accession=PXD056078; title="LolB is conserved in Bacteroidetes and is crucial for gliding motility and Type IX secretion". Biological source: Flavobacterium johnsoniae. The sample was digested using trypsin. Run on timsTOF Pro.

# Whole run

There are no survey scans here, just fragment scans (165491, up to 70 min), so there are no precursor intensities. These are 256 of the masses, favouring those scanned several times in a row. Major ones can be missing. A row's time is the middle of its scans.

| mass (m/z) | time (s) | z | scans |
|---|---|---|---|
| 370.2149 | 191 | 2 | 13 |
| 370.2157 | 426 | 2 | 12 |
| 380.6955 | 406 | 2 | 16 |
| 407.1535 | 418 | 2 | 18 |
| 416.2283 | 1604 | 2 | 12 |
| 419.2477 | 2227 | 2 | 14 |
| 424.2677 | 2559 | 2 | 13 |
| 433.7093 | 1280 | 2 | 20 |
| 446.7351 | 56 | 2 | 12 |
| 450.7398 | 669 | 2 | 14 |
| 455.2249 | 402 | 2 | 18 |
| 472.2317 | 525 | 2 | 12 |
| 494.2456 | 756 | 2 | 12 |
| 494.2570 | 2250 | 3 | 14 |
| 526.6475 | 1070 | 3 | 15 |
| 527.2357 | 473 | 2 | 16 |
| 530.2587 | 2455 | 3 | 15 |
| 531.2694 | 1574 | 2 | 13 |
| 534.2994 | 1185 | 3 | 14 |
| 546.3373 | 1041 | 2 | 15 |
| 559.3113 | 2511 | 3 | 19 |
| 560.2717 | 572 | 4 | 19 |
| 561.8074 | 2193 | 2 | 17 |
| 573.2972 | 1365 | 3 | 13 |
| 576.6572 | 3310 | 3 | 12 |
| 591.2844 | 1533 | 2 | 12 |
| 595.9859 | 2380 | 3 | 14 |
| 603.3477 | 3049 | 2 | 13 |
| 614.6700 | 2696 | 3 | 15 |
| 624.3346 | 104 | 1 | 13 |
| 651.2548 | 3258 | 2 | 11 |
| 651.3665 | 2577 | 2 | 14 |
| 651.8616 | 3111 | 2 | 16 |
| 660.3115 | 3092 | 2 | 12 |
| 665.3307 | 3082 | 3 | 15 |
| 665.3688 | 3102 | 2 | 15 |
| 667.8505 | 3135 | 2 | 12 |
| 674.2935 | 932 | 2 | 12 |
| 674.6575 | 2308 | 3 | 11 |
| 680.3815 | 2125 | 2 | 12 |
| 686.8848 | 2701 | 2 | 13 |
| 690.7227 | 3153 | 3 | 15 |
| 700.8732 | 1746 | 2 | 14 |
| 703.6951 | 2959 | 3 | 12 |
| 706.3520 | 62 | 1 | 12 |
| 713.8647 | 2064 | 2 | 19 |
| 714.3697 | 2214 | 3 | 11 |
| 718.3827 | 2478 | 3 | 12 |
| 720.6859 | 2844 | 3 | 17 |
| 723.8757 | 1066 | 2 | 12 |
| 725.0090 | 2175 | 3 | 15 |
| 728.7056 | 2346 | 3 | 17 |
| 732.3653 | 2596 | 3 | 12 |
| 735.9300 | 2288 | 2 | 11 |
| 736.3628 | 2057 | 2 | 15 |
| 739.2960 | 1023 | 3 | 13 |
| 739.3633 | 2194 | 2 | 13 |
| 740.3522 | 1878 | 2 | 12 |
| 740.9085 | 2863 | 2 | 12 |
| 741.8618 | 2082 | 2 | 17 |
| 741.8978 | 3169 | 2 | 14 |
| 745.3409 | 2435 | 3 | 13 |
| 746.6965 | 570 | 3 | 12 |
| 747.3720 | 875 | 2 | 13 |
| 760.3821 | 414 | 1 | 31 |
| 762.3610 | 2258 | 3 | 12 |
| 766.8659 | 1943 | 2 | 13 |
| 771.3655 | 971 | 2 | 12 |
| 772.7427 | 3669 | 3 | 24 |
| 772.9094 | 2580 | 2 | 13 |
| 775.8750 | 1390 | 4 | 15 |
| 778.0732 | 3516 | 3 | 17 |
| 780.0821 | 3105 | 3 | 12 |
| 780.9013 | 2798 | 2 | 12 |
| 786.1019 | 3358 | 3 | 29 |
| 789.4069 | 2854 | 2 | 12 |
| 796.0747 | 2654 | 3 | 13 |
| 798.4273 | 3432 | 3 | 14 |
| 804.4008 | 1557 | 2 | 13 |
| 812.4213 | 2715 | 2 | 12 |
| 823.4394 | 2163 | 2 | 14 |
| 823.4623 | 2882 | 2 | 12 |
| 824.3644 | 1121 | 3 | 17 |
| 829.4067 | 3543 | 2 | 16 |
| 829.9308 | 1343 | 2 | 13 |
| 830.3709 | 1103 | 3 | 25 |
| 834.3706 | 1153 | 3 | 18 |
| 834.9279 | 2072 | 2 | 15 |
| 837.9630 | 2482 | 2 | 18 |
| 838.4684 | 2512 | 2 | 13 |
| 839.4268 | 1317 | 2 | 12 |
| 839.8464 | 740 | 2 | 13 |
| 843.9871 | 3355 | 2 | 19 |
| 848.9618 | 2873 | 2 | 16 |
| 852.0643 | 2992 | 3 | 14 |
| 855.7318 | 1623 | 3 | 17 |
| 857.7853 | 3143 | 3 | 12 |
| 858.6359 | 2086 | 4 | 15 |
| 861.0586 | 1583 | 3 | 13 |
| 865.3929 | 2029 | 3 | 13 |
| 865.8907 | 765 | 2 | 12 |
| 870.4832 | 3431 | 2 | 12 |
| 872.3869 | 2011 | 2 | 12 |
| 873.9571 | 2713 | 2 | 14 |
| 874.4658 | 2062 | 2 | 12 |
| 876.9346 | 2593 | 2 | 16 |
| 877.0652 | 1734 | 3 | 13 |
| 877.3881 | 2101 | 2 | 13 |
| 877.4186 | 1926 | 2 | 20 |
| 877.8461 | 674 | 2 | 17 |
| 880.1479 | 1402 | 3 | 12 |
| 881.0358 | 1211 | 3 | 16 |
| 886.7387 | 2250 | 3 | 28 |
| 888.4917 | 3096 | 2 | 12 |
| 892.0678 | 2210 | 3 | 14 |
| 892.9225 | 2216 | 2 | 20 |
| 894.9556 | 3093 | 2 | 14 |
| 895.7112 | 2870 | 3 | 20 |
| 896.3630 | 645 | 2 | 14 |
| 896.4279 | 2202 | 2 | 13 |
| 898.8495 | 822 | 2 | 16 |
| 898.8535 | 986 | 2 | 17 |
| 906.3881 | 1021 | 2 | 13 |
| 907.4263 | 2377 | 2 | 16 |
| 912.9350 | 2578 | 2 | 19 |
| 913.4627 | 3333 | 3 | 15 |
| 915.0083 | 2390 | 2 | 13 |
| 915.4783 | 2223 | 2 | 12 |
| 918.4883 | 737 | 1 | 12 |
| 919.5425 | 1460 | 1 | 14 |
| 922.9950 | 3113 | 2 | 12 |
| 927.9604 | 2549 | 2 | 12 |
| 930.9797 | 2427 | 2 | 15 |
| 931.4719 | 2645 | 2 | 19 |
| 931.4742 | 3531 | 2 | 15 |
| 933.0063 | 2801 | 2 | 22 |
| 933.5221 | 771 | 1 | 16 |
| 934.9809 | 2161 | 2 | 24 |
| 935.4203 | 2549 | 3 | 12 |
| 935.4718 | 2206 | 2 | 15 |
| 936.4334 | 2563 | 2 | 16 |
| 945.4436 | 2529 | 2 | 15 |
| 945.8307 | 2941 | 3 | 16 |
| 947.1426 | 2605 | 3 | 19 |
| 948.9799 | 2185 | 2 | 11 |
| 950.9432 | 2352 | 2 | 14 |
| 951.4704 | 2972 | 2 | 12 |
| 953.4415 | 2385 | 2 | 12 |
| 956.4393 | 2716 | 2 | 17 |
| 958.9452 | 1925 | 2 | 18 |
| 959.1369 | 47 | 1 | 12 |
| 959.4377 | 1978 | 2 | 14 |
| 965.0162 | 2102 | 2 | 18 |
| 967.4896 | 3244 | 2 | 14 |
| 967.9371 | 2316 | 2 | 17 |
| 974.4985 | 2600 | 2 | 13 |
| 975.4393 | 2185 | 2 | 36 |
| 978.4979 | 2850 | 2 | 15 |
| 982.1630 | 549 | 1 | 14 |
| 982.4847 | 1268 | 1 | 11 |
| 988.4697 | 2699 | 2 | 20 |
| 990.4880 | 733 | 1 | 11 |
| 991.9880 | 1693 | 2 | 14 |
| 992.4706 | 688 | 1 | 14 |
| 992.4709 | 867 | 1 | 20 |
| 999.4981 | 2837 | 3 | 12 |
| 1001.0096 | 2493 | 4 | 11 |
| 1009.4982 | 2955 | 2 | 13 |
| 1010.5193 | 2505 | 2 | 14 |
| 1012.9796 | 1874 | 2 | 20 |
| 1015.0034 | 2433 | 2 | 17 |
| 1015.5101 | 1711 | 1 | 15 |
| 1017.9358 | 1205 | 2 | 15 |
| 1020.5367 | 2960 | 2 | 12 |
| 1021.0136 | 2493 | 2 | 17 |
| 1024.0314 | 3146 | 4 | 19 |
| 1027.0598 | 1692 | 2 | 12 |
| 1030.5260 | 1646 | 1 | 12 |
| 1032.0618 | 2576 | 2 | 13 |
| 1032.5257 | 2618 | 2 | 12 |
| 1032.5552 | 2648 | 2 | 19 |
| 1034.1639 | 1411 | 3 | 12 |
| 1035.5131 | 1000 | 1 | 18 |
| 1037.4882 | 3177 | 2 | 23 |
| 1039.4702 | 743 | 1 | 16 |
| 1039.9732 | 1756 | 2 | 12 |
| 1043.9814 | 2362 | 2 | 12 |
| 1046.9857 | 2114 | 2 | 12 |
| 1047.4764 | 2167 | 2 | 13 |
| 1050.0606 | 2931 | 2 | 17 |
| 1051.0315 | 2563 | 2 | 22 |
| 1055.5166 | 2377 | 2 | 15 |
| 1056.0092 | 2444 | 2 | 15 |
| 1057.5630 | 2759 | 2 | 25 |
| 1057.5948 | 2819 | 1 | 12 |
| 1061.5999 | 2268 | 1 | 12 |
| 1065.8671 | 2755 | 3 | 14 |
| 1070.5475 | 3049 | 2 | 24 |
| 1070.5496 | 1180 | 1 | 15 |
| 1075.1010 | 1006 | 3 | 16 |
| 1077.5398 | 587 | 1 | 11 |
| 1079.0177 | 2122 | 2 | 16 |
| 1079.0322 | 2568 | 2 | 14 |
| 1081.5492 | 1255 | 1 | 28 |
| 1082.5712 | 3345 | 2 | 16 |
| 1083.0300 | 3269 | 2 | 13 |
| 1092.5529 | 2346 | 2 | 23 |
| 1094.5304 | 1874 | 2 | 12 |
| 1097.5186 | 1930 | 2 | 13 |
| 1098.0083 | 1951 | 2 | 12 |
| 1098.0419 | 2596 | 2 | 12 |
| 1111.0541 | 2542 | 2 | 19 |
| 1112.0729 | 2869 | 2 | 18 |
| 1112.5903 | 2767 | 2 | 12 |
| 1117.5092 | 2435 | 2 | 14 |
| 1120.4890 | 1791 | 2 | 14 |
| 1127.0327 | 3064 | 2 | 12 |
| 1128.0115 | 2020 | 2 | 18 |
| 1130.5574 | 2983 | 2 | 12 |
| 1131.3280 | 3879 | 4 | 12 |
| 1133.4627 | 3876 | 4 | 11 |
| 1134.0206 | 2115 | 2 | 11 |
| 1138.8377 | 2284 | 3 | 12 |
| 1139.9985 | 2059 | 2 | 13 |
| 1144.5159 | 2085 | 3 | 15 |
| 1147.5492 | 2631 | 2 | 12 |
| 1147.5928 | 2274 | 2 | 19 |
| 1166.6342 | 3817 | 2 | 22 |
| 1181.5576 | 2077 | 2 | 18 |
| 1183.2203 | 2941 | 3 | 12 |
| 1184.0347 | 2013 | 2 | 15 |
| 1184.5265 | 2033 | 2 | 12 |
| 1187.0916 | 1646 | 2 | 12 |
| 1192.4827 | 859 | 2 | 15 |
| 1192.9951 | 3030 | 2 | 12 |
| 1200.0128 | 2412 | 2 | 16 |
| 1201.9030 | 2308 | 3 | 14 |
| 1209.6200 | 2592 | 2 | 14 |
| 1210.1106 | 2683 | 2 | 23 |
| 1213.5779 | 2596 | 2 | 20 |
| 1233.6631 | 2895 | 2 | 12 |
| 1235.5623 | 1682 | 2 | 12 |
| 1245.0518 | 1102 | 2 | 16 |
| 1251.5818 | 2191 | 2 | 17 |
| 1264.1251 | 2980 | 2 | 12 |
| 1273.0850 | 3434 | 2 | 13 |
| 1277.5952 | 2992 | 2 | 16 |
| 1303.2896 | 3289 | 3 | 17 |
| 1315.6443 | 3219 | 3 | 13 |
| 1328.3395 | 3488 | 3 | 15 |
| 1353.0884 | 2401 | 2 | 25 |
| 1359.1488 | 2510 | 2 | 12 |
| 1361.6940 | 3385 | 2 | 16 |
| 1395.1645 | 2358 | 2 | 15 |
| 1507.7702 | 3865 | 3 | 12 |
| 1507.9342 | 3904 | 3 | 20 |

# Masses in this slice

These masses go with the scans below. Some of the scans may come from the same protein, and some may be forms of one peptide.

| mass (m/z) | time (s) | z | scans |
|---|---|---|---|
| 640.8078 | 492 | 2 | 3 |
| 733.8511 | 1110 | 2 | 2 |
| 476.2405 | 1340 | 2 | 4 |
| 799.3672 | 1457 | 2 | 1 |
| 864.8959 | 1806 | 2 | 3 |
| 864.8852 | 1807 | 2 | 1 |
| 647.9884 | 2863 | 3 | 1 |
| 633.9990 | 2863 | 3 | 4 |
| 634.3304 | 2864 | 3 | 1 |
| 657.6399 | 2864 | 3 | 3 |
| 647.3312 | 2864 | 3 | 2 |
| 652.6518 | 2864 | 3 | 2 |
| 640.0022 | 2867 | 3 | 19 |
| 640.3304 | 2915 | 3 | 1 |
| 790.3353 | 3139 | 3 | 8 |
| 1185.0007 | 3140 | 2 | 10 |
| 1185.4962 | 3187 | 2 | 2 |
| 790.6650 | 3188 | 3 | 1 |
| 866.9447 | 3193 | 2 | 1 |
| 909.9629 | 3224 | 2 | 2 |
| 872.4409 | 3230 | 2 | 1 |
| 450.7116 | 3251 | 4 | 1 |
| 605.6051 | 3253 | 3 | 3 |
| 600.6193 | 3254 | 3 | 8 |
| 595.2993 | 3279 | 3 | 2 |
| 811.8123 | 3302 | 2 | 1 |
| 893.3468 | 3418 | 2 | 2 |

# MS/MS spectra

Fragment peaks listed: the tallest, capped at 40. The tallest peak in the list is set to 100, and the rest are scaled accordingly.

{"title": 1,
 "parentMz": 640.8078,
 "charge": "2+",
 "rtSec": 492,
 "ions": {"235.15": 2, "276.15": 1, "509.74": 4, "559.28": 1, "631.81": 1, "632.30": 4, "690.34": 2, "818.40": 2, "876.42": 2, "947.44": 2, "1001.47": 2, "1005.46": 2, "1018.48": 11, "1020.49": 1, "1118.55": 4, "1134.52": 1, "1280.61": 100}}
Proposed peptides:
1. YVAEQREEEK	99%
From: Ferritin (Fjoh_0690, A5FM49)
What each peak is: y2 +EK 276.15 | y5 +REE 690.34 | y6 +Q 818.40 | y7 +E 947.44 | y8 +A 1018.48 | y8++ 509.74 | y9++ +V 559.28 | b7 876.42 | b8 +E 1005.46 | b9 +E 1134.52 | y8-NH3 1001.47 | a2 235.15 | p-H2O++ 631.81 | p-NH3++ 632.30 | p 1280.61

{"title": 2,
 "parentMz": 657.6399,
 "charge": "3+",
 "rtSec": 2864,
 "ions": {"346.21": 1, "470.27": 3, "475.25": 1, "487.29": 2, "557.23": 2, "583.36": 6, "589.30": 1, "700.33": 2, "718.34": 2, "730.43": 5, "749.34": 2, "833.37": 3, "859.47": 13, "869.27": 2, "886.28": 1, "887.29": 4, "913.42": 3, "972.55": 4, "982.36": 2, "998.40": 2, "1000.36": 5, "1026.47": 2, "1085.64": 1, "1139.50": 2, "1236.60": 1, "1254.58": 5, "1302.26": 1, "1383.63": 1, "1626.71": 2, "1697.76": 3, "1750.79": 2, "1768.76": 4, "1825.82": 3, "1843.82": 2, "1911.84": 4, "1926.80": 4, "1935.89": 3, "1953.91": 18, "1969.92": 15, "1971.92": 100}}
Proposed peptides:
1. RALELFELIDENEAAGK with an iron(III) ion in place of three protons (+52.911 Da); the site is not settled	90%
From: Ferritin (Fjoh_0690, A5FM49)
What each peak is: y4 346.21 | y5 +E 475.25 | y6 +N 589.30 | y8 +DE(fe) 886.28 | b4 470.27 | b5 +L 583.36 | b6 +F 730.43 | b7 +E 859.47 | b8 +L 972.55 | b9 +I 1085.64

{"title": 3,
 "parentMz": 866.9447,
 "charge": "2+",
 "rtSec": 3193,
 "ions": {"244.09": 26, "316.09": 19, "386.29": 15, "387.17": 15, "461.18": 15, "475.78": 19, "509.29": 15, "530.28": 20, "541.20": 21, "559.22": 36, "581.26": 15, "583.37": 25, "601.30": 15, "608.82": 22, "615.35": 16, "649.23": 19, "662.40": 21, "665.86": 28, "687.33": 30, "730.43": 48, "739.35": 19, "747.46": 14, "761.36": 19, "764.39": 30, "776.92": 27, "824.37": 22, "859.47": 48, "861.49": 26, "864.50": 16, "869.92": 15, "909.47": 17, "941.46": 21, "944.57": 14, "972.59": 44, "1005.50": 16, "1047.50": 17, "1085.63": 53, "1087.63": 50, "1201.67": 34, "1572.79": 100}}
Against scan 2, the neutral mass is about 238.02 Da lighter. Shared peaks include that scan's b6, b7 and b9.
Proposed peptides:
1. RALELFELIDENEAA	75%
From: Ferritin (Fjoh_0690, A5FM49), if the peptide is right
What each peak is: b6 730.43 | b7 +E 859.47 | b9 +LI 1085.63 | b13 1572.79

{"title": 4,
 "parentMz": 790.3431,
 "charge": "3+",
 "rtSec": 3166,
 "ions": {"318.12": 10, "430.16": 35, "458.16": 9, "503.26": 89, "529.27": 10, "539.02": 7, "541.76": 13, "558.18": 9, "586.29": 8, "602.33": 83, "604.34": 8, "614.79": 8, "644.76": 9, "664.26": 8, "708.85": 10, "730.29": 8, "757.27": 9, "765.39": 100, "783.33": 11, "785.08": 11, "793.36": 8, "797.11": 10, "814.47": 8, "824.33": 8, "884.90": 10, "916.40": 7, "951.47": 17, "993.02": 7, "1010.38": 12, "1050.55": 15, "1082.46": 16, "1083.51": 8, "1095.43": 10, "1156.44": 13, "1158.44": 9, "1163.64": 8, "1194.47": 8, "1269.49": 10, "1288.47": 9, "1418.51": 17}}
Proposed peptides:
1. AENDYATEDFMMWYVAEQR	90%
From: Ferritin (Fjoh_0690, A5FM49)
What each peak is: y4 503.26 | y5 +V 602.33 | y6 +Y 765.39 | y7 +W 951.47 | y8++ +M 541.76 | b4 430.16 | b6 +YA 664.26 | b10 1156.44 | b12 +MM 1418.51 | b11-H2O 1269.49 | int(MW) 318.12

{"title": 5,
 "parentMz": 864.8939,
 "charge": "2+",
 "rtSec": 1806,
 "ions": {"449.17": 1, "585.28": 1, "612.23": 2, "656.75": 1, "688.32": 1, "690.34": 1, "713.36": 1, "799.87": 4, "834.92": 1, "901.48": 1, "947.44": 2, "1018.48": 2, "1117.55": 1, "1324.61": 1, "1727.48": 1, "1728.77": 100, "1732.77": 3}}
Compared with scan 1, this peptide measures about 448.17 Da heavier. Shared peaks include scan 1's y5, y7 and y8.
Proposed peptides:
1. MMWYVAEQREEEK	90%
From: Ferritin (Fjoh_0690, A5FM49)
What each peak is: y5 690.34 | y7 +EQ 947.44 | y8 +A 1018.48 | y9 +V 1117.55 | b3 +MMW 449.17 | b4 +Y 612.23 | p 1728.77

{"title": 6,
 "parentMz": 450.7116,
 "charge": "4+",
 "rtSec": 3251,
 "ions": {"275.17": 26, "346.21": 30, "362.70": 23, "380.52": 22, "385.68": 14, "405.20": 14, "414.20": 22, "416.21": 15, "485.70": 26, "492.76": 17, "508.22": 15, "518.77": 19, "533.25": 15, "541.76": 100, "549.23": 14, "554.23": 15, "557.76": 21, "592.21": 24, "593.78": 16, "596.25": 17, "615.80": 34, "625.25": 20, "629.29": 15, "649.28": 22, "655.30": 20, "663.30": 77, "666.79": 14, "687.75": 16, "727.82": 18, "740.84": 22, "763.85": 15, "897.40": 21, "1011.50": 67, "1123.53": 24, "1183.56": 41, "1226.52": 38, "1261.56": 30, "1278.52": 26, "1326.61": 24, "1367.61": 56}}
Proposed peptides: no confident match

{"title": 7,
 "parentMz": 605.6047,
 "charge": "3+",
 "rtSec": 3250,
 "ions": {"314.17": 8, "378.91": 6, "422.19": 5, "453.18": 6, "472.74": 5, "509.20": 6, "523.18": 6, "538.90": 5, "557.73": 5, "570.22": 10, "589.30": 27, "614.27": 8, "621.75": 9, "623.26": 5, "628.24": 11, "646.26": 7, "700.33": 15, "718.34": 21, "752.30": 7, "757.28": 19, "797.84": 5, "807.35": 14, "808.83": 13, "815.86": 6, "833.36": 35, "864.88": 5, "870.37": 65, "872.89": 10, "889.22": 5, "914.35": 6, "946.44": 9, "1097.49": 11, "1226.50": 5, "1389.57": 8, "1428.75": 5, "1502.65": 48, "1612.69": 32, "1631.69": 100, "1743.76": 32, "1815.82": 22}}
Proposed peptides:
1. ALELFELIDENEAAGK, carrying an iron(III) ion in place of three protons (+52.911 Da) at an undetermined site	40%
From: Ferritin (Fjoh_0690, A5FM49), if the peptide is right
What each peak is: y6 589.30 | y7 +E 718.34 | y8 +D 833.36 | y9 +I 946.44 | y15 1743.76 | b3 +ALE 314.17 | b9 1097.49 | b10 +E 1226.50 | y7-H2O 700.33 | y14-H2O 1612.69

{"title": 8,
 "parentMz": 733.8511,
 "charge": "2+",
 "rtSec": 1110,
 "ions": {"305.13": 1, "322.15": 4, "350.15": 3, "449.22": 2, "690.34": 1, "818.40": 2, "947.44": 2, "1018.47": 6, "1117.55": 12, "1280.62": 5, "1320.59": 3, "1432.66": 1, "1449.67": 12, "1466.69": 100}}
Relative to scan 1, this peptide measures about 186.09 Da heavier. Shared peaks include that scan's y5, y6, y7 and y8. Moved by the same mass: that scan's b9 to 1320.59 (b10 here).
Proposed peptides:
1. WYVAEQREEEK	99%
From: Ferritin (Fjoh_0690, A5FM49)
What each peak is: y5 690.34 | y6 +Q 818.40 | y7 +E 947.44 | y8 +A 1018.47 | y9 +V 1117.55 | y10 +Y 1280.62 | b2 +WY 350.15 | b3 +V 449.22 | b10 1320.59 | a2 322.15 | p 1466.69

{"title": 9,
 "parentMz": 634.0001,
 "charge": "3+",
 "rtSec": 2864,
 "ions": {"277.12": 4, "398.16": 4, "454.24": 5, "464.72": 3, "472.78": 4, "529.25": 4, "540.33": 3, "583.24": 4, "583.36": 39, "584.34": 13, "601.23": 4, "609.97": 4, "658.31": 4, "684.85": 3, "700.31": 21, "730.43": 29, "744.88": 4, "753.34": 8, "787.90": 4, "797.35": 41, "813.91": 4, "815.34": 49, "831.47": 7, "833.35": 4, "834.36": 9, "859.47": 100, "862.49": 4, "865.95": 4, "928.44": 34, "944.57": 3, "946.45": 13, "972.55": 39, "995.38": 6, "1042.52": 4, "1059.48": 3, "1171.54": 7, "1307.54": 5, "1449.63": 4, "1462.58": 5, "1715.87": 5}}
Proposed peptides:
1. RALELFELID(-h2o)ENEAAGK	15%
2. RALELFELIDENE(-h2o)AAGK	10%
3. RALELFELIDE(-h2o)NEAAGK	10%
From: Ferritin (Fjoh_0690, A5FM49), if the peptide is right
What each peak is, taking the likeliest candidate: y9 928.44 | y9++ 464.72 | b5 583.36 | b6 +F 730.43 | b7 +E 859.47 | b8 +L 972.55 | y8-H2O 797.35 | a7 831.47 | int(FE) 277.12

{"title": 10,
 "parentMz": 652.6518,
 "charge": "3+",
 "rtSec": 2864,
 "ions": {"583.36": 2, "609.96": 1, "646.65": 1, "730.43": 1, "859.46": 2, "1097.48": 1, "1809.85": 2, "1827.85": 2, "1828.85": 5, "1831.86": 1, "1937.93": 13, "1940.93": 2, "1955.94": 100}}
Proposed peptides:
1. RALELFELIDENEAAGK with a calcium ion in place of two protons (+37.947 Da) (unlocalised)	40%
From: Ferritin (Fjoh_0690, A5FM49), if the peptide is right
What each peak is: y10 1097.48 | b5 583.36 | b6 +F 730.43 | b7 +E 859.46 | b16 1809.85 | p-H2O+++ 646.65 | p 1955.94

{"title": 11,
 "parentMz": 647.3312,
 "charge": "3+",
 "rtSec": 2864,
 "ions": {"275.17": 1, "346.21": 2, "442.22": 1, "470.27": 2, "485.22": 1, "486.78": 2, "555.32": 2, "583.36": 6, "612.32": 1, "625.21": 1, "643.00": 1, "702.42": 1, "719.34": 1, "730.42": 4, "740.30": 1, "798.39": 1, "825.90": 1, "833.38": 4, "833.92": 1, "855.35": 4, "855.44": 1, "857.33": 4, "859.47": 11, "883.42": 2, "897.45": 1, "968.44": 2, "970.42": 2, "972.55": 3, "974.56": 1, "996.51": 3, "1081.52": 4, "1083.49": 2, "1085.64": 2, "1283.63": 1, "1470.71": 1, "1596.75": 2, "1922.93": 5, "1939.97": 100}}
Relative to scan 2, this peptide measures about 30.93 Da lighter. Shared peaks include scan 2's b4, b5, b6, b7, b8, b9 and y4. Shifted by that mass: scan 2's y8 to 855.35.
Proposed peptides:
1. RALELFELIDENEAAGK plus a sodium ion in place of a proton (+21.982 Da), site not determined	90%
From: Ferritin (Fjoh_0690, A5FM49)
What each peak is: y3 +AGK 275.17 | y4 +A 346.21 | y8 855.35 | y9 +I 968.44 | y10 +L 1081.52 | y13 +LFE 1470.71 | b4 470.27 | b5 +L 583.36 | b6 +F 730.42 | b7 +E 859.47 | b8 +L 972.55 | b8++ 486.78 | b9 +I 1085.64 | b16++ 897.45 | y16-H2O++ 883.42 | p 1939.97

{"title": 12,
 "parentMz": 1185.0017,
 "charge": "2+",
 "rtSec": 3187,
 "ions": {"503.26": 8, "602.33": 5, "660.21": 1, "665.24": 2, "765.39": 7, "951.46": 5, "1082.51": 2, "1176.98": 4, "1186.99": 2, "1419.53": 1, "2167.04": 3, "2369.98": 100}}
The same neutral mass as scan 4, in a different charge state and at about the same time. Recurring here: that scan's y4, y5, y6 and y7.
Proposed peptides:
1. AENDYATEDFMMWYVAEQR	90%
From: Ferritin (Fjoh_0690, A5FM49)
What each peak is: y4 503.26 | y5 +V 602.33 | y6 +Y 765.39 | y7 +W 951.46 | y8 +M 1082.51

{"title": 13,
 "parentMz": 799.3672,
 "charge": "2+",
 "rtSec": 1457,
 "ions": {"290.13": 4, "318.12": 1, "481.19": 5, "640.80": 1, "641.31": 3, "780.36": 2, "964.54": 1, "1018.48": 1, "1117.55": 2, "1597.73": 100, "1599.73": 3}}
Against scan 8, the neutral mass is about 131.03 Da heavier. Shared peaks include that scan's y8 and y9. Moved by the same mass: that scan's b2 to 481.19 (b3 here).
Proposed peptides:
1. MWYVAEQREEEK	90%
From: Ferritin (Fjoh_0690, A5FM49)
What each peak is: y8 1018.48 | y9 +V 1117.55 | y10++ +Y 640.80 | b2 +MW 318.12 | b3 +Y 481.19 | a2 290.13 | p 1597.73

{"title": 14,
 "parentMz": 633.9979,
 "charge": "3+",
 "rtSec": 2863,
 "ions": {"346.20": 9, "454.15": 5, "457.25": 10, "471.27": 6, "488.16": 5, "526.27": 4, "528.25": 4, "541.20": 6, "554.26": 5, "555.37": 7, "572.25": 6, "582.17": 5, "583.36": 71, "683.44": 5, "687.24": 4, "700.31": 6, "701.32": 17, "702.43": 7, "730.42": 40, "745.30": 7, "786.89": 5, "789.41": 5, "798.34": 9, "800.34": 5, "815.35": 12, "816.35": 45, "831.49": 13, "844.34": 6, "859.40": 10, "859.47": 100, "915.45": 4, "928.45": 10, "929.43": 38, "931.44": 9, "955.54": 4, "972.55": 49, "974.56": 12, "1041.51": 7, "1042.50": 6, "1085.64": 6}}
Proposed peptides:
1. RALELFELID(-h2o)ENEAAGK	20%
2. RALELFELIDENE(-h2o)AAGK	15%
From: Ferritin (Fjoh_0690, A5FM49), if the peptide is right
What each peak is, taking the likeliest candidate: y4 346.20 | y8 815.35 | y9 +I 928.45 | y10 +L 1041.51 | b5 583.36 | b6 +F 730.42 | b7 +E 859.47 | b8 +L 972.55 | b9 +I 1085.64 | y5-H2O 457.25 | y7-NH3 701.32 | y8-NH3 798.34 | b8-NH3 955.54 | a6 702.43

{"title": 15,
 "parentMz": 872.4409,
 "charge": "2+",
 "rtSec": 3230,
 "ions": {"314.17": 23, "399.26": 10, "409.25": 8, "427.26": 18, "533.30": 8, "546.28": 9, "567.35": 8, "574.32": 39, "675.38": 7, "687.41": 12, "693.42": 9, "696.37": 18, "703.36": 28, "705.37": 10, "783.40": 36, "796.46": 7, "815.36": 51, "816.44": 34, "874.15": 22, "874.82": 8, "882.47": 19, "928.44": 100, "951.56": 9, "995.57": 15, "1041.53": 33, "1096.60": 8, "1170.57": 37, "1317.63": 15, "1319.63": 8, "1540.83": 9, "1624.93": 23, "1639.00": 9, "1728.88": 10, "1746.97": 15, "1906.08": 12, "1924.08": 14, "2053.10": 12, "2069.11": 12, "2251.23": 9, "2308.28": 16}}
Proposed peptides:
1. ALELFELID(-h2o)ENEAAGK	15%
2. ALELFELIDENE(-h2o)AAGK	10%
3. ALELFELIDE(-h2o)NEAAGK	10%
From: Ferritin (Fjoh_0690, A5FM49), if the peptide is right
What each peak is, taking the likeliest candidate: y8 815.36 | y9 +I 928.44 | y10 +L 1041.53 | y11 +E 1170.57 | y12 +F 1317.63 | b3 +ALE 314.17 | b4 +L 427.26 | b5 +F 574.32 | b6 +E 703.36 | b7 +L 816.44 | b4-H2O 409.25 | a6 675.38

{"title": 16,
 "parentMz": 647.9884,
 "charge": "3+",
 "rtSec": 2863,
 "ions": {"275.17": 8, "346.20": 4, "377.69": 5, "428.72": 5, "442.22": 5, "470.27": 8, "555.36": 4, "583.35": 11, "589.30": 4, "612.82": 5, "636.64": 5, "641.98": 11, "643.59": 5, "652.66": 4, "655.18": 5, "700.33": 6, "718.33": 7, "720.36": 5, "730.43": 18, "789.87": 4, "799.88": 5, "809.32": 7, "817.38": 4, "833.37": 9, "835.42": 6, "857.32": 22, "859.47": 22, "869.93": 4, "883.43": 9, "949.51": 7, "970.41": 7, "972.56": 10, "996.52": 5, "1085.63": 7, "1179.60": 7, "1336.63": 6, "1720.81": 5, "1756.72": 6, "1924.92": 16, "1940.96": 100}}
Relative to scan 11, this peptide measures about 1.97 Da heavier. Shared peaks include that scan's b4, b5, b6, b7, b8, b9 and y3. Moved by the same mass: scan 11's y8 to 857.32, y9 to 970.41.
Proposed peptides:
1. RALELFELIDENEAAGK with an aluminium ion in place of three protons (+23.958 Da) (unlocalised)	90%
From: Ferritin (Fjoh_0690, A5FM49)
What each peak is: y3 +AGK 275.17 | y6 +NEA 589.30 | y7 +E 718.33 | y8 +D(al) 857.32 | y9 +I 970.41 | b4 470.27 | b5 +L 583.35 | b6 +F 730.43 | b7 +E 859.47 | b8 +L 972.56 | b9 +I 1085.63 | b10++ +D(al) 612.82 | b15++ 869.93 | y7-H2O 700.33 | b11-NH3 1336.63 | b13-H2O++ 789.87 | b15-H2O 1720.81 | a5 555.36 | p-H2O+++ 641.98

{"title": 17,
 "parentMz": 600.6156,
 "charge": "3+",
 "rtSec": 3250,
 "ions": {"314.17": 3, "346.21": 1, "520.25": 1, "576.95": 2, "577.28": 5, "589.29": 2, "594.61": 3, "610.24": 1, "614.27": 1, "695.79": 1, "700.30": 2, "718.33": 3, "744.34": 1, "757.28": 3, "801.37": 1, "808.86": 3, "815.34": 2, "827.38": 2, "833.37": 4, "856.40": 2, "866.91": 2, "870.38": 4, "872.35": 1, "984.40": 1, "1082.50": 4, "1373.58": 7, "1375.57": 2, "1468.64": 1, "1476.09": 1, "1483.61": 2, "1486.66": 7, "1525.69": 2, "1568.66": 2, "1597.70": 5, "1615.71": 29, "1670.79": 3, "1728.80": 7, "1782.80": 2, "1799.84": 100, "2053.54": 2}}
Proposed peptides:
1. ALELFELIDENEAAGK + a calcium ion in place of two protons (+37.947 Da) (site open)	90%
From: Ferritin (Fjoh_0690, A5FM49)
What each peak is: y4 346.21 | y6 +NE 589.29 | y7 +E 718.33 | y8 +D 833.37 | y12 1373.58 | y13 +L 1486.66 | y14 +E 1615.71 | y15 +L 1728.80 | b3 +ALE 314.17 | b9 1082.50 | b13 1525.69 | y8-H2O 815.34 | y13-H2O 1468.64 | y14-H2O 1597.70 | y15-NH3++ 856.40 | p-H2O+++ 594.61 | p 1799.84

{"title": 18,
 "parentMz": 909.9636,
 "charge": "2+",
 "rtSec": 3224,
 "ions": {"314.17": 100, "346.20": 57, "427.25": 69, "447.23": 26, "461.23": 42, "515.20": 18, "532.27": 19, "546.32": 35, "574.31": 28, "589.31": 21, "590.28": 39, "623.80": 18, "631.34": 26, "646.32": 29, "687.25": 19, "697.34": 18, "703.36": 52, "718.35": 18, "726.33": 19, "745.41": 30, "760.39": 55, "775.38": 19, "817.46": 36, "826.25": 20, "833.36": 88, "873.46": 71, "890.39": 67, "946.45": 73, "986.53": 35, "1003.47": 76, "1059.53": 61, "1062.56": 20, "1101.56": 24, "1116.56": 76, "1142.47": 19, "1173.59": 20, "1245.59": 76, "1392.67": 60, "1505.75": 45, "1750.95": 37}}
Proposed peptides:
1. ALELFELIDENE(cam)AAGK	45%
2. ALELFE(cam)LIDENEAAGK	20%
3. ALELFELIDENEAAGK(cam)	5%
From: Ferritin (Fjoh_0690, A5FM49), if the peptide is right
What each peak is, taking the likeliest candidate: y4 346.20 | y5 +E(cam) 532.27 | y6 +N 646.32 | y8 +DE 890.39 | y9 +I 1003.47 | y10 +L 1116.56 | y11 +E 1245.59 | y12 +F 1392.67 | y13 +L 1505.75 | b3 +ALE 314.17 | b4 +L 427.25 | b6 +FE 703.36 | b10 1173.59

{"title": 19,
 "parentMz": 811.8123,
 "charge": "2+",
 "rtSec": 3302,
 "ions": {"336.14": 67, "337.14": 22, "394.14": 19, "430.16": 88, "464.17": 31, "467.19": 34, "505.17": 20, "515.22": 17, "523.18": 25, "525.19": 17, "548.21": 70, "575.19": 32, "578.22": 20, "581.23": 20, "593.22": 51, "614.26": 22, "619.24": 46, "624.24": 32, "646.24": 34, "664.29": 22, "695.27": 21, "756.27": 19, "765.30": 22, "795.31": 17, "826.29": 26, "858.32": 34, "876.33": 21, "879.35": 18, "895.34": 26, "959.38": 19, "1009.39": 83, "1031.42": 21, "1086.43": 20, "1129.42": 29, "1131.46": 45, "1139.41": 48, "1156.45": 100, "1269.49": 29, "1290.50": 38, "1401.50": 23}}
Proposed peptides:
1. AENDYATEDFMMW	99%
From: Ferritin (Fjoh_0690, A5FM49)
What each peak is: y2 +MW 336.14 | y3 +M 467.19 | y4 +F 614.26 | y6 +ED 858.32 | y7 +T 959.38 | b4 430.16 | b5 +Y 593.22 | b7 +AT 765.30 | b9 +ED 1009.39 | b10 +F 1156.45 | y10-H2O 1290.50 | b6-H2O 646.24 | b8-H2O 876.33 | b10-NH3 1139.41 | b11-H2O 1269.49 | b12-NH3 1401.50 | int(DFMM) 525.19

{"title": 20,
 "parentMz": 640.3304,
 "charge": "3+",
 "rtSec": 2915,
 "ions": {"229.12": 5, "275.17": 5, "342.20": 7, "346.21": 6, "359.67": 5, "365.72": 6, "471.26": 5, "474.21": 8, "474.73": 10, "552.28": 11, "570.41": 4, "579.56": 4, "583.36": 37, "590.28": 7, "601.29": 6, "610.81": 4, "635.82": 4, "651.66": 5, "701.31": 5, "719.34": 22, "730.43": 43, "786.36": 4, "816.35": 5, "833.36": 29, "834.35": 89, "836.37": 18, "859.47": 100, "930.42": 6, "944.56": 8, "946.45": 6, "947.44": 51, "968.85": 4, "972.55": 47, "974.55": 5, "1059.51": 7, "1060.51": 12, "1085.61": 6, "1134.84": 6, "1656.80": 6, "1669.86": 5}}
Compared with scan 11, this peptide measures about 21.00 Da lighter. Shared peaks include scan 11's b5, b6, b7, b8, y3 and y4. Shifted by that mass: that scan's y8 to 834.35, y9 to 947.44, y10 to 1060.51.
Proposed peptides:
1. RALELFELIDEN(deam)EAAGK	95%
From: Ferritin (Fjoh_0690, A5FM49)
What each peak is: y3 +AGK 275.17 | y4 +A 346.21 | y6 +N(deam)E 590.28 | y8 +DE 834.35 | y9 +I 947.44 | y10 +L 1060.51 | b5 583.36 | b6 +F 730.43 | b6++ 365.72 | b7 +E 859.47 | b8 +L 972.55 | y7-H2O 701.31 | y8-H2O 816.35 | y9-NH3 930.42 | a8 944.56 | int(ID) 229.12 | int(LID) 342.20

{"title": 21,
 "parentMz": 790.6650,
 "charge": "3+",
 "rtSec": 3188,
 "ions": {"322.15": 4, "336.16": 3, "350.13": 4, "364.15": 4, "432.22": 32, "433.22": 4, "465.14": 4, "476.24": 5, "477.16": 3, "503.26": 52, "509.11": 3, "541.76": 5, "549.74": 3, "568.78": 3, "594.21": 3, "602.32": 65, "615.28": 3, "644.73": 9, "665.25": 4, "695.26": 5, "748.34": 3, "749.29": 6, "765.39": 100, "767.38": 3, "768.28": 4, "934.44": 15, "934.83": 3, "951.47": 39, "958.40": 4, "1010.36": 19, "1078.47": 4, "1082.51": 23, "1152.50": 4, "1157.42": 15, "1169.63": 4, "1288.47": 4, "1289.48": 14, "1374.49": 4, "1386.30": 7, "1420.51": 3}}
Relative to scan 4, this peptide measures about 0.97 Da heavier. The peaks in common include scan 4's y4, y5, y6, y7 and y8++. Moved by the same mass: scan 4's b10 to 1157.42.
Proposed peptides:
1. AEN(deam)DYATEDFMMWYVAEQR	90%
From: Ferritin (Fjoh_0690, A5FM49)
What each peak is: y3 +EQR 432.22 | y4 +A 503.26 | y5 +V 602.32 | y6 +Y 765.39 | y7 +W 951.47 | y7++ 476.24 | y8 +M 1082.51 | y8++ 541.76 | b5 594.21 | b6 +A 665.25 | b9 +TED 1010.36 | b10 +F 1157.42 | b11 +M 1288.47 | y7-NH3 934.44 | int(YAT) 336.16

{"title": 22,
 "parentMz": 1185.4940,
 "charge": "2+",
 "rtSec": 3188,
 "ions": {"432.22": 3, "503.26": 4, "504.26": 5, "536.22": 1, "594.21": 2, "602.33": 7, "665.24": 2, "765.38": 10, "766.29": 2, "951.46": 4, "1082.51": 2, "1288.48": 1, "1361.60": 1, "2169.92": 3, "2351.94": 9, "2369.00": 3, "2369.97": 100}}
The same neutral mass as scan 21, in a different charge state and at about the same time. The peaks in common include scan 21's b5, b6, b11, y3, y4, y5, y7 and y8.
Proposed peptides:
1. AEN(deam)DYATEDFMMWYVAEQR	95%
From: Ferritin (Fjoh_0690, A5FM49)
What each peak is: y3 +EQR 432.22 | y4 +A 503.26 | y5 +V 602.33 | y7 +WY 951.46 | y8 +M 1082.51 | y17 2169.92 | b5 594.21 | b6 +A 665.24 | b7 +T 766.29 | b11 1288.48 | p 2369.97

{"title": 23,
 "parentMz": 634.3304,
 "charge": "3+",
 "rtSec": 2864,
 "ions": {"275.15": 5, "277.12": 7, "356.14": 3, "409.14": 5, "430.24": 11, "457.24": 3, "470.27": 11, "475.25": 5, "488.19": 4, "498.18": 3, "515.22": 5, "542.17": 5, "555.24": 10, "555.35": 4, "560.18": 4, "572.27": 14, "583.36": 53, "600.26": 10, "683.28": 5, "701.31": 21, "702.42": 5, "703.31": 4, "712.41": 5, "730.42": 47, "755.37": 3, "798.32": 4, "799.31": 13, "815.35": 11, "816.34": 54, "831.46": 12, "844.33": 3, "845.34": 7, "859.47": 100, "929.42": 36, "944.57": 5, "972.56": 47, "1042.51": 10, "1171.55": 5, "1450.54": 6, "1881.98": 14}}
Against scan 20, the neutral mass is about 18.00 Da lighter. Recurring here: scan 20's b5, b6, b7 and b8. Shifted by that mass: that scan's y6 to 572.27, y8 to 816.34, y9 to 929.42, y10 to 1042.51.
Proposed peptides:
1. RALELFELIDEN(-nh3)EAAGK	75%
From: Ferritin (Fjoh_0690, A5FM49), if the peptide is right
What each peak is: y5 475.25 | y6 +N(-nh3) 572.27 | y7 +E 701.31 | y8 +D 816.34 | y9 +I 929.42 | y10 +L 1042.51 | y11 +E 1171.55 | b4 470.27 | b5 +L 583.36 | b6 +F 730.42 | b7 +E 859.47 | b7++ 430.24 | b8 +L 972.56 | y5-H2O 457.24 | y6-NH3 555.24 | y8-H2O 798.32 | y8-NH3 799.31 | b6-H2O 712.41 | a6 702.42 | int(FE) 277.12

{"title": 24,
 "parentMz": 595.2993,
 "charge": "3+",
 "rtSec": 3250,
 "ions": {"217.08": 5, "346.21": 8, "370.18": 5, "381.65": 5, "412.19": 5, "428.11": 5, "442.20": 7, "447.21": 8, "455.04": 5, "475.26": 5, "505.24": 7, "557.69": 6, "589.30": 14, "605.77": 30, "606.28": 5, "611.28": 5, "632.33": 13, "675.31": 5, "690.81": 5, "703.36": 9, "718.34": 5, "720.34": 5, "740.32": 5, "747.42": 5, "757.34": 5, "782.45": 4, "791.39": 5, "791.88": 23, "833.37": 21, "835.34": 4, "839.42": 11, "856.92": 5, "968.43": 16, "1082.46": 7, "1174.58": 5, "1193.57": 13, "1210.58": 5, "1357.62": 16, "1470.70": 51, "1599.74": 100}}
Relative to scan 11, the neutral mass is about 156.10 Da lighter. The peaks in common include scan 11's y4, y9 and y13. Moved by the same mass: scan 11's b7 to 703.36 (b6 here).
Proposed peptides:
1. ALELFELIDENEAAGK with a sodium ion in place of a proton (+21.982 Da); the site is not settled	90%
From: Ferritin (Fjoh_0690, A5FM49)
What each peak is: y4 346.21 | y5 +E 475.26 | y6 +N 589.30 | y7 +E 718.34 | y9 +ID(na) 968.43 | y11++ +EL 605.77 | y12 +F 1357.62 | y13 +L 1470.70 | y14 +E 1599.74 | y15++ +L 856.92 | b6 703.36 | y14-NH3++ 791.88

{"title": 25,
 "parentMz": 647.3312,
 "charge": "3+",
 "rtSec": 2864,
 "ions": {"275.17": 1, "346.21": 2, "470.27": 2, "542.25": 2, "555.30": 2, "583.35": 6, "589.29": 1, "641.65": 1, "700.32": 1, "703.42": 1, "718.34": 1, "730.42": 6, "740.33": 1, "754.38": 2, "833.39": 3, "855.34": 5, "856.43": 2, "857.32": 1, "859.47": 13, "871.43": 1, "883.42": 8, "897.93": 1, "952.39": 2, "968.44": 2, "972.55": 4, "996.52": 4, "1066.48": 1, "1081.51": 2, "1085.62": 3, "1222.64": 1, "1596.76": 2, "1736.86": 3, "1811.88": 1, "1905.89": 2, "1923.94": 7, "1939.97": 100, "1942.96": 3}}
The same precursor as scan 11 and at about the same time. Shared peaks include scan 11's b7, b8, b9, y3, y4, y8, y9 and y10.
Proposed peptides:
1. RALELFELIDENEAAGK, carrying a sodium ion in place of a proton (+21.982 Da) at an undetermined site	90%
From: Ferritin (Fjoh_0690, A5FM49)
What each peak is: y3 +AGK 275.17 | y4 +A 346.21 | y6 +NE 589.29 | y7 +E 718.34 | y8 +D(na) 855.34 | y9 +I 968.44 | y10 +L 1081.51 | b4 470.27 | b5 +L 583.35 | b6 +F 730.42 | b7 +E 859.47 | b8 +L 972.55 | b9 +I 1085.62 | b10 +D(na) 1222.64 | b14++ 833.39 | b15 +A 1736.86 | y7-H2O 700.32 | y16-H2O++ 883.42 | p-NH3+++ 641.65 | p 1939.97

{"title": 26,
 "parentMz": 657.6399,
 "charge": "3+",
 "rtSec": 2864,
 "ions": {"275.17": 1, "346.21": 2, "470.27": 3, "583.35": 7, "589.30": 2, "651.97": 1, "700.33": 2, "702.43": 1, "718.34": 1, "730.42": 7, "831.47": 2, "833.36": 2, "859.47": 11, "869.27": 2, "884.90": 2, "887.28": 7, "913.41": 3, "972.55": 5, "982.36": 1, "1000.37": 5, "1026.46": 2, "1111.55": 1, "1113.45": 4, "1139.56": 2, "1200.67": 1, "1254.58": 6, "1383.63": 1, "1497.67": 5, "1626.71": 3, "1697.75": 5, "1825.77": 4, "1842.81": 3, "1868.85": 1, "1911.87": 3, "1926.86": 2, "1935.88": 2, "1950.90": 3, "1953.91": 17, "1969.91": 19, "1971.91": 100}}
Proposed peptides: none found

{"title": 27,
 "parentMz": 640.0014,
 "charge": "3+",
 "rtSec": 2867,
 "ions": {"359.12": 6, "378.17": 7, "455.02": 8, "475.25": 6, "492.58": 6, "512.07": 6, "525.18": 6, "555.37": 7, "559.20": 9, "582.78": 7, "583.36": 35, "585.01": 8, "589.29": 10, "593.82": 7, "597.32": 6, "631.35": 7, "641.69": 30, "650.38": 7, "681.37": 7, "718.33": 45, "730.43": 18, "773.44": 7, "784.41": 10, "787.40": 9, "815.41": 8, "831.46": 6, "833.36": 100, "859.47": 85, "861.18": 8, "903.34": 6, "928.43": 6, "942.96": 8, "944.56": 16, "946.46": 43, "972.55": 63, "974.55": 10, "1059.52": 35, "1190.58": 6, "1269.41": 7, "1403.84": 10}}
Against scan 20, the neutral mass is about 0.99 Da lighter. Recurring here: scan 20's b5, b6, b7 and b8. Shifted by that mass: that scan's y6 to 589.29, y8 to 833.36, y9 to 946.46, y10 to 1059.52.
Proposed peptides:
1. RALELFELIDENEAAGK	99%
From: Ferritin (Fjoh_0690, A5FM49)
What each peak is: y5 475.25 | y6 +N 589.29 | y7 +E 718.33 | y8 +D 833.36 | y9 +I 946.46 | y10 +L 1059.52 | b5 583.36 | b6 +F 730.43 | b7 +E 859.47 | b8 +L 972.55 | y9-H2O 928.43 | a8 944.56 | int(DEN) 359.12

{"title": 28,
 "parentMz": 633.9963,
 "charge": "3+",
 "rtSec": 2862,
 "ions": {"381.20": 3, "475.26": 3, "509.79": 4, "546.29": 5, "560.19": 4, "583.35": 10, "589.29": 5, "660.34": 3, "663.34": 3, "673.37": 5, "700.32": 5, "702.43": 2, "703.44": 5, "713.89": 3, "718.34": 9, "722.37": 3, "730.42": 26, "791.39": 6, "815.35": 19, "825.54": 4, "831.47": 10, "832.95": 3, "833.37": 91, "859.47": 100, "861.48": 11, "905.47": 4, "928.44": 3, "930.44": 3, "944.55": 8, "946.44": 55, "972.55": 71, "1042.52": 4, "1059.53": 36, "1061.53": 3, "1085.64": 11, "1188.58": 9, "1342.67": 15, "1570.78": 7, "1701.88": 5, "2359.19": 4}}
Against scan 27, this peptide measures about 18.02 Da lighter. Shared peaks include scan 27's b5, b6, b7, b8, y5, y6 and y7. Shifted by that mass: that scan's y8 to 815.35, y9 to 928.44.
Proposed peptides:
1. RALELFELID(-h2o)ENEAAGK	85%
From: Ferritin (Fjoh_0690, A5FM49)
What each peak is: y5 475.26 | y6 +N 589.29 | y7 +E 718.34 | y8 +D(-h2o) 815.35 | y9 +I 928.44 | b5 583.35 | b6 +F 730.42 | b7 +E 859.47 | b8 +L 972.55 | b9 +I 1085.64 | y7-H2O 700.32 | a6 702.43 | a7 831.47

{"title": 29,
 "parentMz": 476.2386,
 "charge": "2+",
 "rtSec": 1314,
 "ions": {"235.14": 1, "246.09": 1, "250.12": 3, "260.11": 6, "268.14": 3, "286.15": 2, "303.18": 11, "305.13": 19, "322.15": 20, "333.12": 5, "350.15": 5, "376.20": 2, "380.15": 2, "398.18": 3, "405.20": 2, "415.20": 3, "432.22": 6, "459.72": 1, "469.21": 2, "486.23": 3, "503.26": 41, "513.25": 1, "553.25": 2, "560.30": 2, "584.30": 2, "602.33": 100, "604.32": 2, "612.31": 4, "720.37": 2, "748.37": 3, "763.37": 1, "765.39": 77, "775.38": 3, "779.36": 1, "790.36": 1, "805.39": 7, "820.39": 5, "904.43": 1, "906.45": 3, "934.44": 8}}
Compared with scan 8, the neutral mass is about 515.22 Da lighter. Shared peaks include scan 8's b2. Moved by the same mass: scan 8's y6 to 303.18 (y2 here), y7 to 432.22 (y3 here), y8 to 503.26 (y4 here), y9 to 602.33 (y5 here), y10 to 765.39 (y6 here).
Proposed peptides:
1. WYVAEQR	99%
From: Ferritin (Fjoh_0690, A5FM49)
What each peak is: y2 +QR 303.18 | y3 +E 432.22 | y4 +A 503.26 | y5 +V 602.33 | y6 +Y 765.39 | b2 +WY 350.15 | y2-NH3 286.15 | y4-NH3 486.23 | y6-NH3 748.37 | a2 322.15

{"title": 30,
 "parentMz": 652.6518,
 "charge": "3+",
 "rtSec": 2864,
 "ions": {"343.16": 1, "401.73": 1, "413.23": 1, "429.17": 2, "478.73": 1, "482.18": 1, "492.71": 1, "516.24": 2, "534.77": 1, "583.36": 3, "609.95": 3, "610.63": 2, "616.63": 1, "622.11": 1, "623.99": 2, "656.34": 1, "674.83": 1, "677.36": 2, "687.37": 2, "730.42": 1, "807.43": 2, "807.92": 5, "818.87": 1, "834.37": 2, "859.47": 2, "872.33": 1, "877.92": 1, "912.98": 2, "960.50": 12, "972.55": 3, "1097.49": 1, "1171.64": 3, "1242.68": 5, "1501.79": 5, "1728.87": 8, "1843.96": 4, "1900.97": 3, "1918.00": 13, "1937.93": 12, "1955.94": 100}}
Proposed peptides:
1. RALELFELIDENEAAGK plus a calcium ion in place of two protons (+37.947 Da), site not determined	40%
From: Ferritin (Fjoh_0690, A5FM49), if the peptide is right
What each peak is: y9++ 492.71 | y10 +L 1097.49 | b5 583.36 | b6 +F 730.42 | b7 +E 859.47 | b8 +L 972.55 | p 1955.94

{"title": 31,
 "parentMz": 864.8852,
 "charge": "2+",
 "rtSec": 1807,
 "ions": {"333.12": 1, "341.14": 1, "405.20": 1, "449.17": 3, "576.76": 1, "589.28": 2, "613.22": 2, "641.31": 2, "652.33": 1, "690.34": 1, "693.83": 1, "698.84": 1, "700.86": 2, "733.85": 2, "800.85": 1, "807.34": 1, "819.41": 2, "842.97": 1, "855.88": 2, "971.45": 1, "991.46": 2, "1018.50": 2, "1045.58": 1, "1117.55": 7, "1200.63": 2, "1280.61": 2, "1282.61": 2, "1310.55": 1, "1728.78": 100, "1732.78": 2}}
The same precursor as scan 5 and at about the same time. Recurring here: that scan's b3, y5 and y9.
Proposed peptides:
1. MMWYVAEQREEEK	90%
From: Ferritin (Fjoh_0690, A5FM49)
What each peak is: y3 +EEK 405.20 | y5 +RE 690.34 | y9 1117.55 | y10 +Y 1280.61 | y11++ +W 733.85 | b3 +MMW 449.17 | p-H2O++ 855.88 | p 1728.78

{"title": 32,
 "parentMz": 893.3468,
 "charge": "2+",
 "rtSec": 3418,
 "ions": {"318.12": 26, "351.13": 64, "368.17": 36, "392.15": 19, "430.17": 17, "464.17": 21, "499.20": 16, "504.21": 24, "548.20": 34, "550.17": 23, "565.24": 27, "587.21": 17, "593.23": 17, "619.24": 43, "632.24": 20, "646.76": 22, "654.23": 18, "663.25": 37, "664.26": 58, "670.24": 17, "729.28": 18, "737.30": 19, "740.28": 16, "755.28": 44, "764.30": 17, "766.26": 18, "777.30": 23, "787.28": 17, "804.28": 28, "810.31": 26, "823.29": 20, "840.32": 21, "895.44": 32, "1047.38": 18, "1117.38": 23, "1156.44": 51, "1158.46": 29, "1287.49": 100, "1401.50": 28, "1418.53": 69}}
Against scan 19, this peptide measures about 163.07 Da heavier. The peaks in common include scan 19's b4, b5 and b10.
Proposed peptides:
1. AENDYATEDFMMWY	99%
From: Ferritin (Fjoh_0690, A5FM49)
What each peak is: y3 +MWY 499.20 | y5 +FM 777.30 | b4 430.17 | b5 +Y 593.23 | b6 +A 664.26 | b10 1156.44 | b11 +M 1287.49 | b12 +M 1418.53 | b12-NH3 1401.50 | int(EDF) 392.15

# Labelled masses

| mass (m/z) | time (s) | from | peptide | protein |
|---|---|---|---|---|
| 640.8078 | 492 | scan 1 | YVAEQREEEK | Ferritin (A5FM49) |
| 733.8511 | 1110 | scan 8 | WYVAEQREEEK | Ferritin (A5FM49) |
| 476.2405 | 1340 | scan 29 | WYVAEQR | Ferritin (A5FM49) |
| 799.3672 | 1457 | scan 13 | MWYVAEQREEEK | Ferritin (A5FM49) |
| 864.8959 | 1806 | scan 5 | MMWYVAEQREEEK | Ferritin (A5FM49) |
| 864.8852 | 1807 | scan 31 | MMWYVAEQREEEK | Ferritin (A5FM49) |
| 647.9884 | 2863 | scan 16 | RALELFELIDENEAAGK with an aluminium ion in place of three protons (+23.958 Da); the site is not settled | Ferritin (A5FM49) |
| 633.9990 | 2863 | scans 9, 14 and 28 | RALELFELID(-h2o)ENEAAGK | Ferritin (A5FM49) |
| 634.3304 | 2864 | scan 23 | RALELFELIDEN(-nh3)EAAGK (uncertain) | Ferritin (A5FM49), if the peptide is right |
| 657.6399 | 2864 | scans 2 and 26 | RALELFELIDENEAAGK plus an iron(III) ion in place of three protons (+52.911 Da), site not determined | Ferritin (A5FM49) |
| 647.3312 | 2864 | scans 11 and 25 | RALELFELIDENEAAGK, carrying a sodium ion in place of a proton (+21.982 Da) at an undetermined site | Ferritin (A5FM49) |
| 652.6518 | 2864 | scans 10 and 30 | RALELFELIDENEAAGK, carrying a calcium ion in place of two protons (+37.947 Da) at an undetermined site (only a guess) | Ferritin (A5FM49), if the peptide is right |
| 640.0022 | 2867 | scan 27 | RALELFELIDENEAAGK | Ferritin (A5FM49) |
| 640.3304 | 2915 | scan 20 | RALELFELIDEN(deam)EAAGK | Ferritin (A5FM49) |
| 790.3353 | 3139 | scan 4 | AENDYATEDFMMWYVAEQR | Ferritin (A5FM49) |
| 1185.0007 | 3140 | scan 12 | AENDYATEDFMMWYVAEQR | Ferritin (A5FM49) |
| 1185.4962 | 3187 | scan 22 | AEN(deam)DYATEDFMMWYVAEQR | Ferritin (A5FM49) |
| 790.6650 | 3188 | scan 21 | AEN(deam)DYATEDFMMWYVAEQR | Ferritin (A5FM49) |
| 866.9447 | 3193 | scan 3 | RALELFELIDENEAA (uncertain) | Ferritin (A5FM49), if the peptide is right |
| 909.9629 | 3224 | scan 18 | ALELFELIDENE(cam)AAGK (only a guess) | Ferritin (A5FM49), if the peptide is right |
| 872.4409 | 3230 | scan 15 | ALELFELID(-h2o)ENEAAGK (only a guess) | Ferritin (A5FM49), if the peptide is right |
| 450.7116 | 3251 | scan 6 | no label | - |
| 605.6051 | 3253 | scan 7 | ALELFELIDENEAAGK with an iron(III) ion in place of three protons (+52.911 Da) (unlocalised) (only a guess) | Ferritin (A5FM49), if the peptide is right |
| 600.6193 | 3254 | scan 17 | ALELFELIDENEAAGK and a calcium ion in place of two protons (+37.947 Da), position not fixed by the fragments | Ferritin (A5FM49) |
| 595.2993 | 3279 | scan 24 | ALELFELIDENEAAGK with a sodium ion in place of a proton (+21.982 Da); the site is not settled | Ferritin (A5FM49) |
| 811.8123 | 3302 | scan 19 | AENDYATEDFMMW | Ferritin (A5FM49) |
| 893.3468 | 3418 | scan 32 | AENDYATEDFMMWY | Ferritin (A5FM49) |

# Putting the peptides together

- Scans 1, 2, 4, 5, 8, 11, 12, 13, 16, 17, 19, 20, 21, 22, 24, 25, 27, 28, 29, 31 and 32: 10 peptides of Ferritin (Fjoh_0690, A5FM49). These scans cover residues 119-141 and 145-161 of its 172 residues. Scans 3, 7, 9, 10, 14, 15, 18, 23 and 30 may belong here too.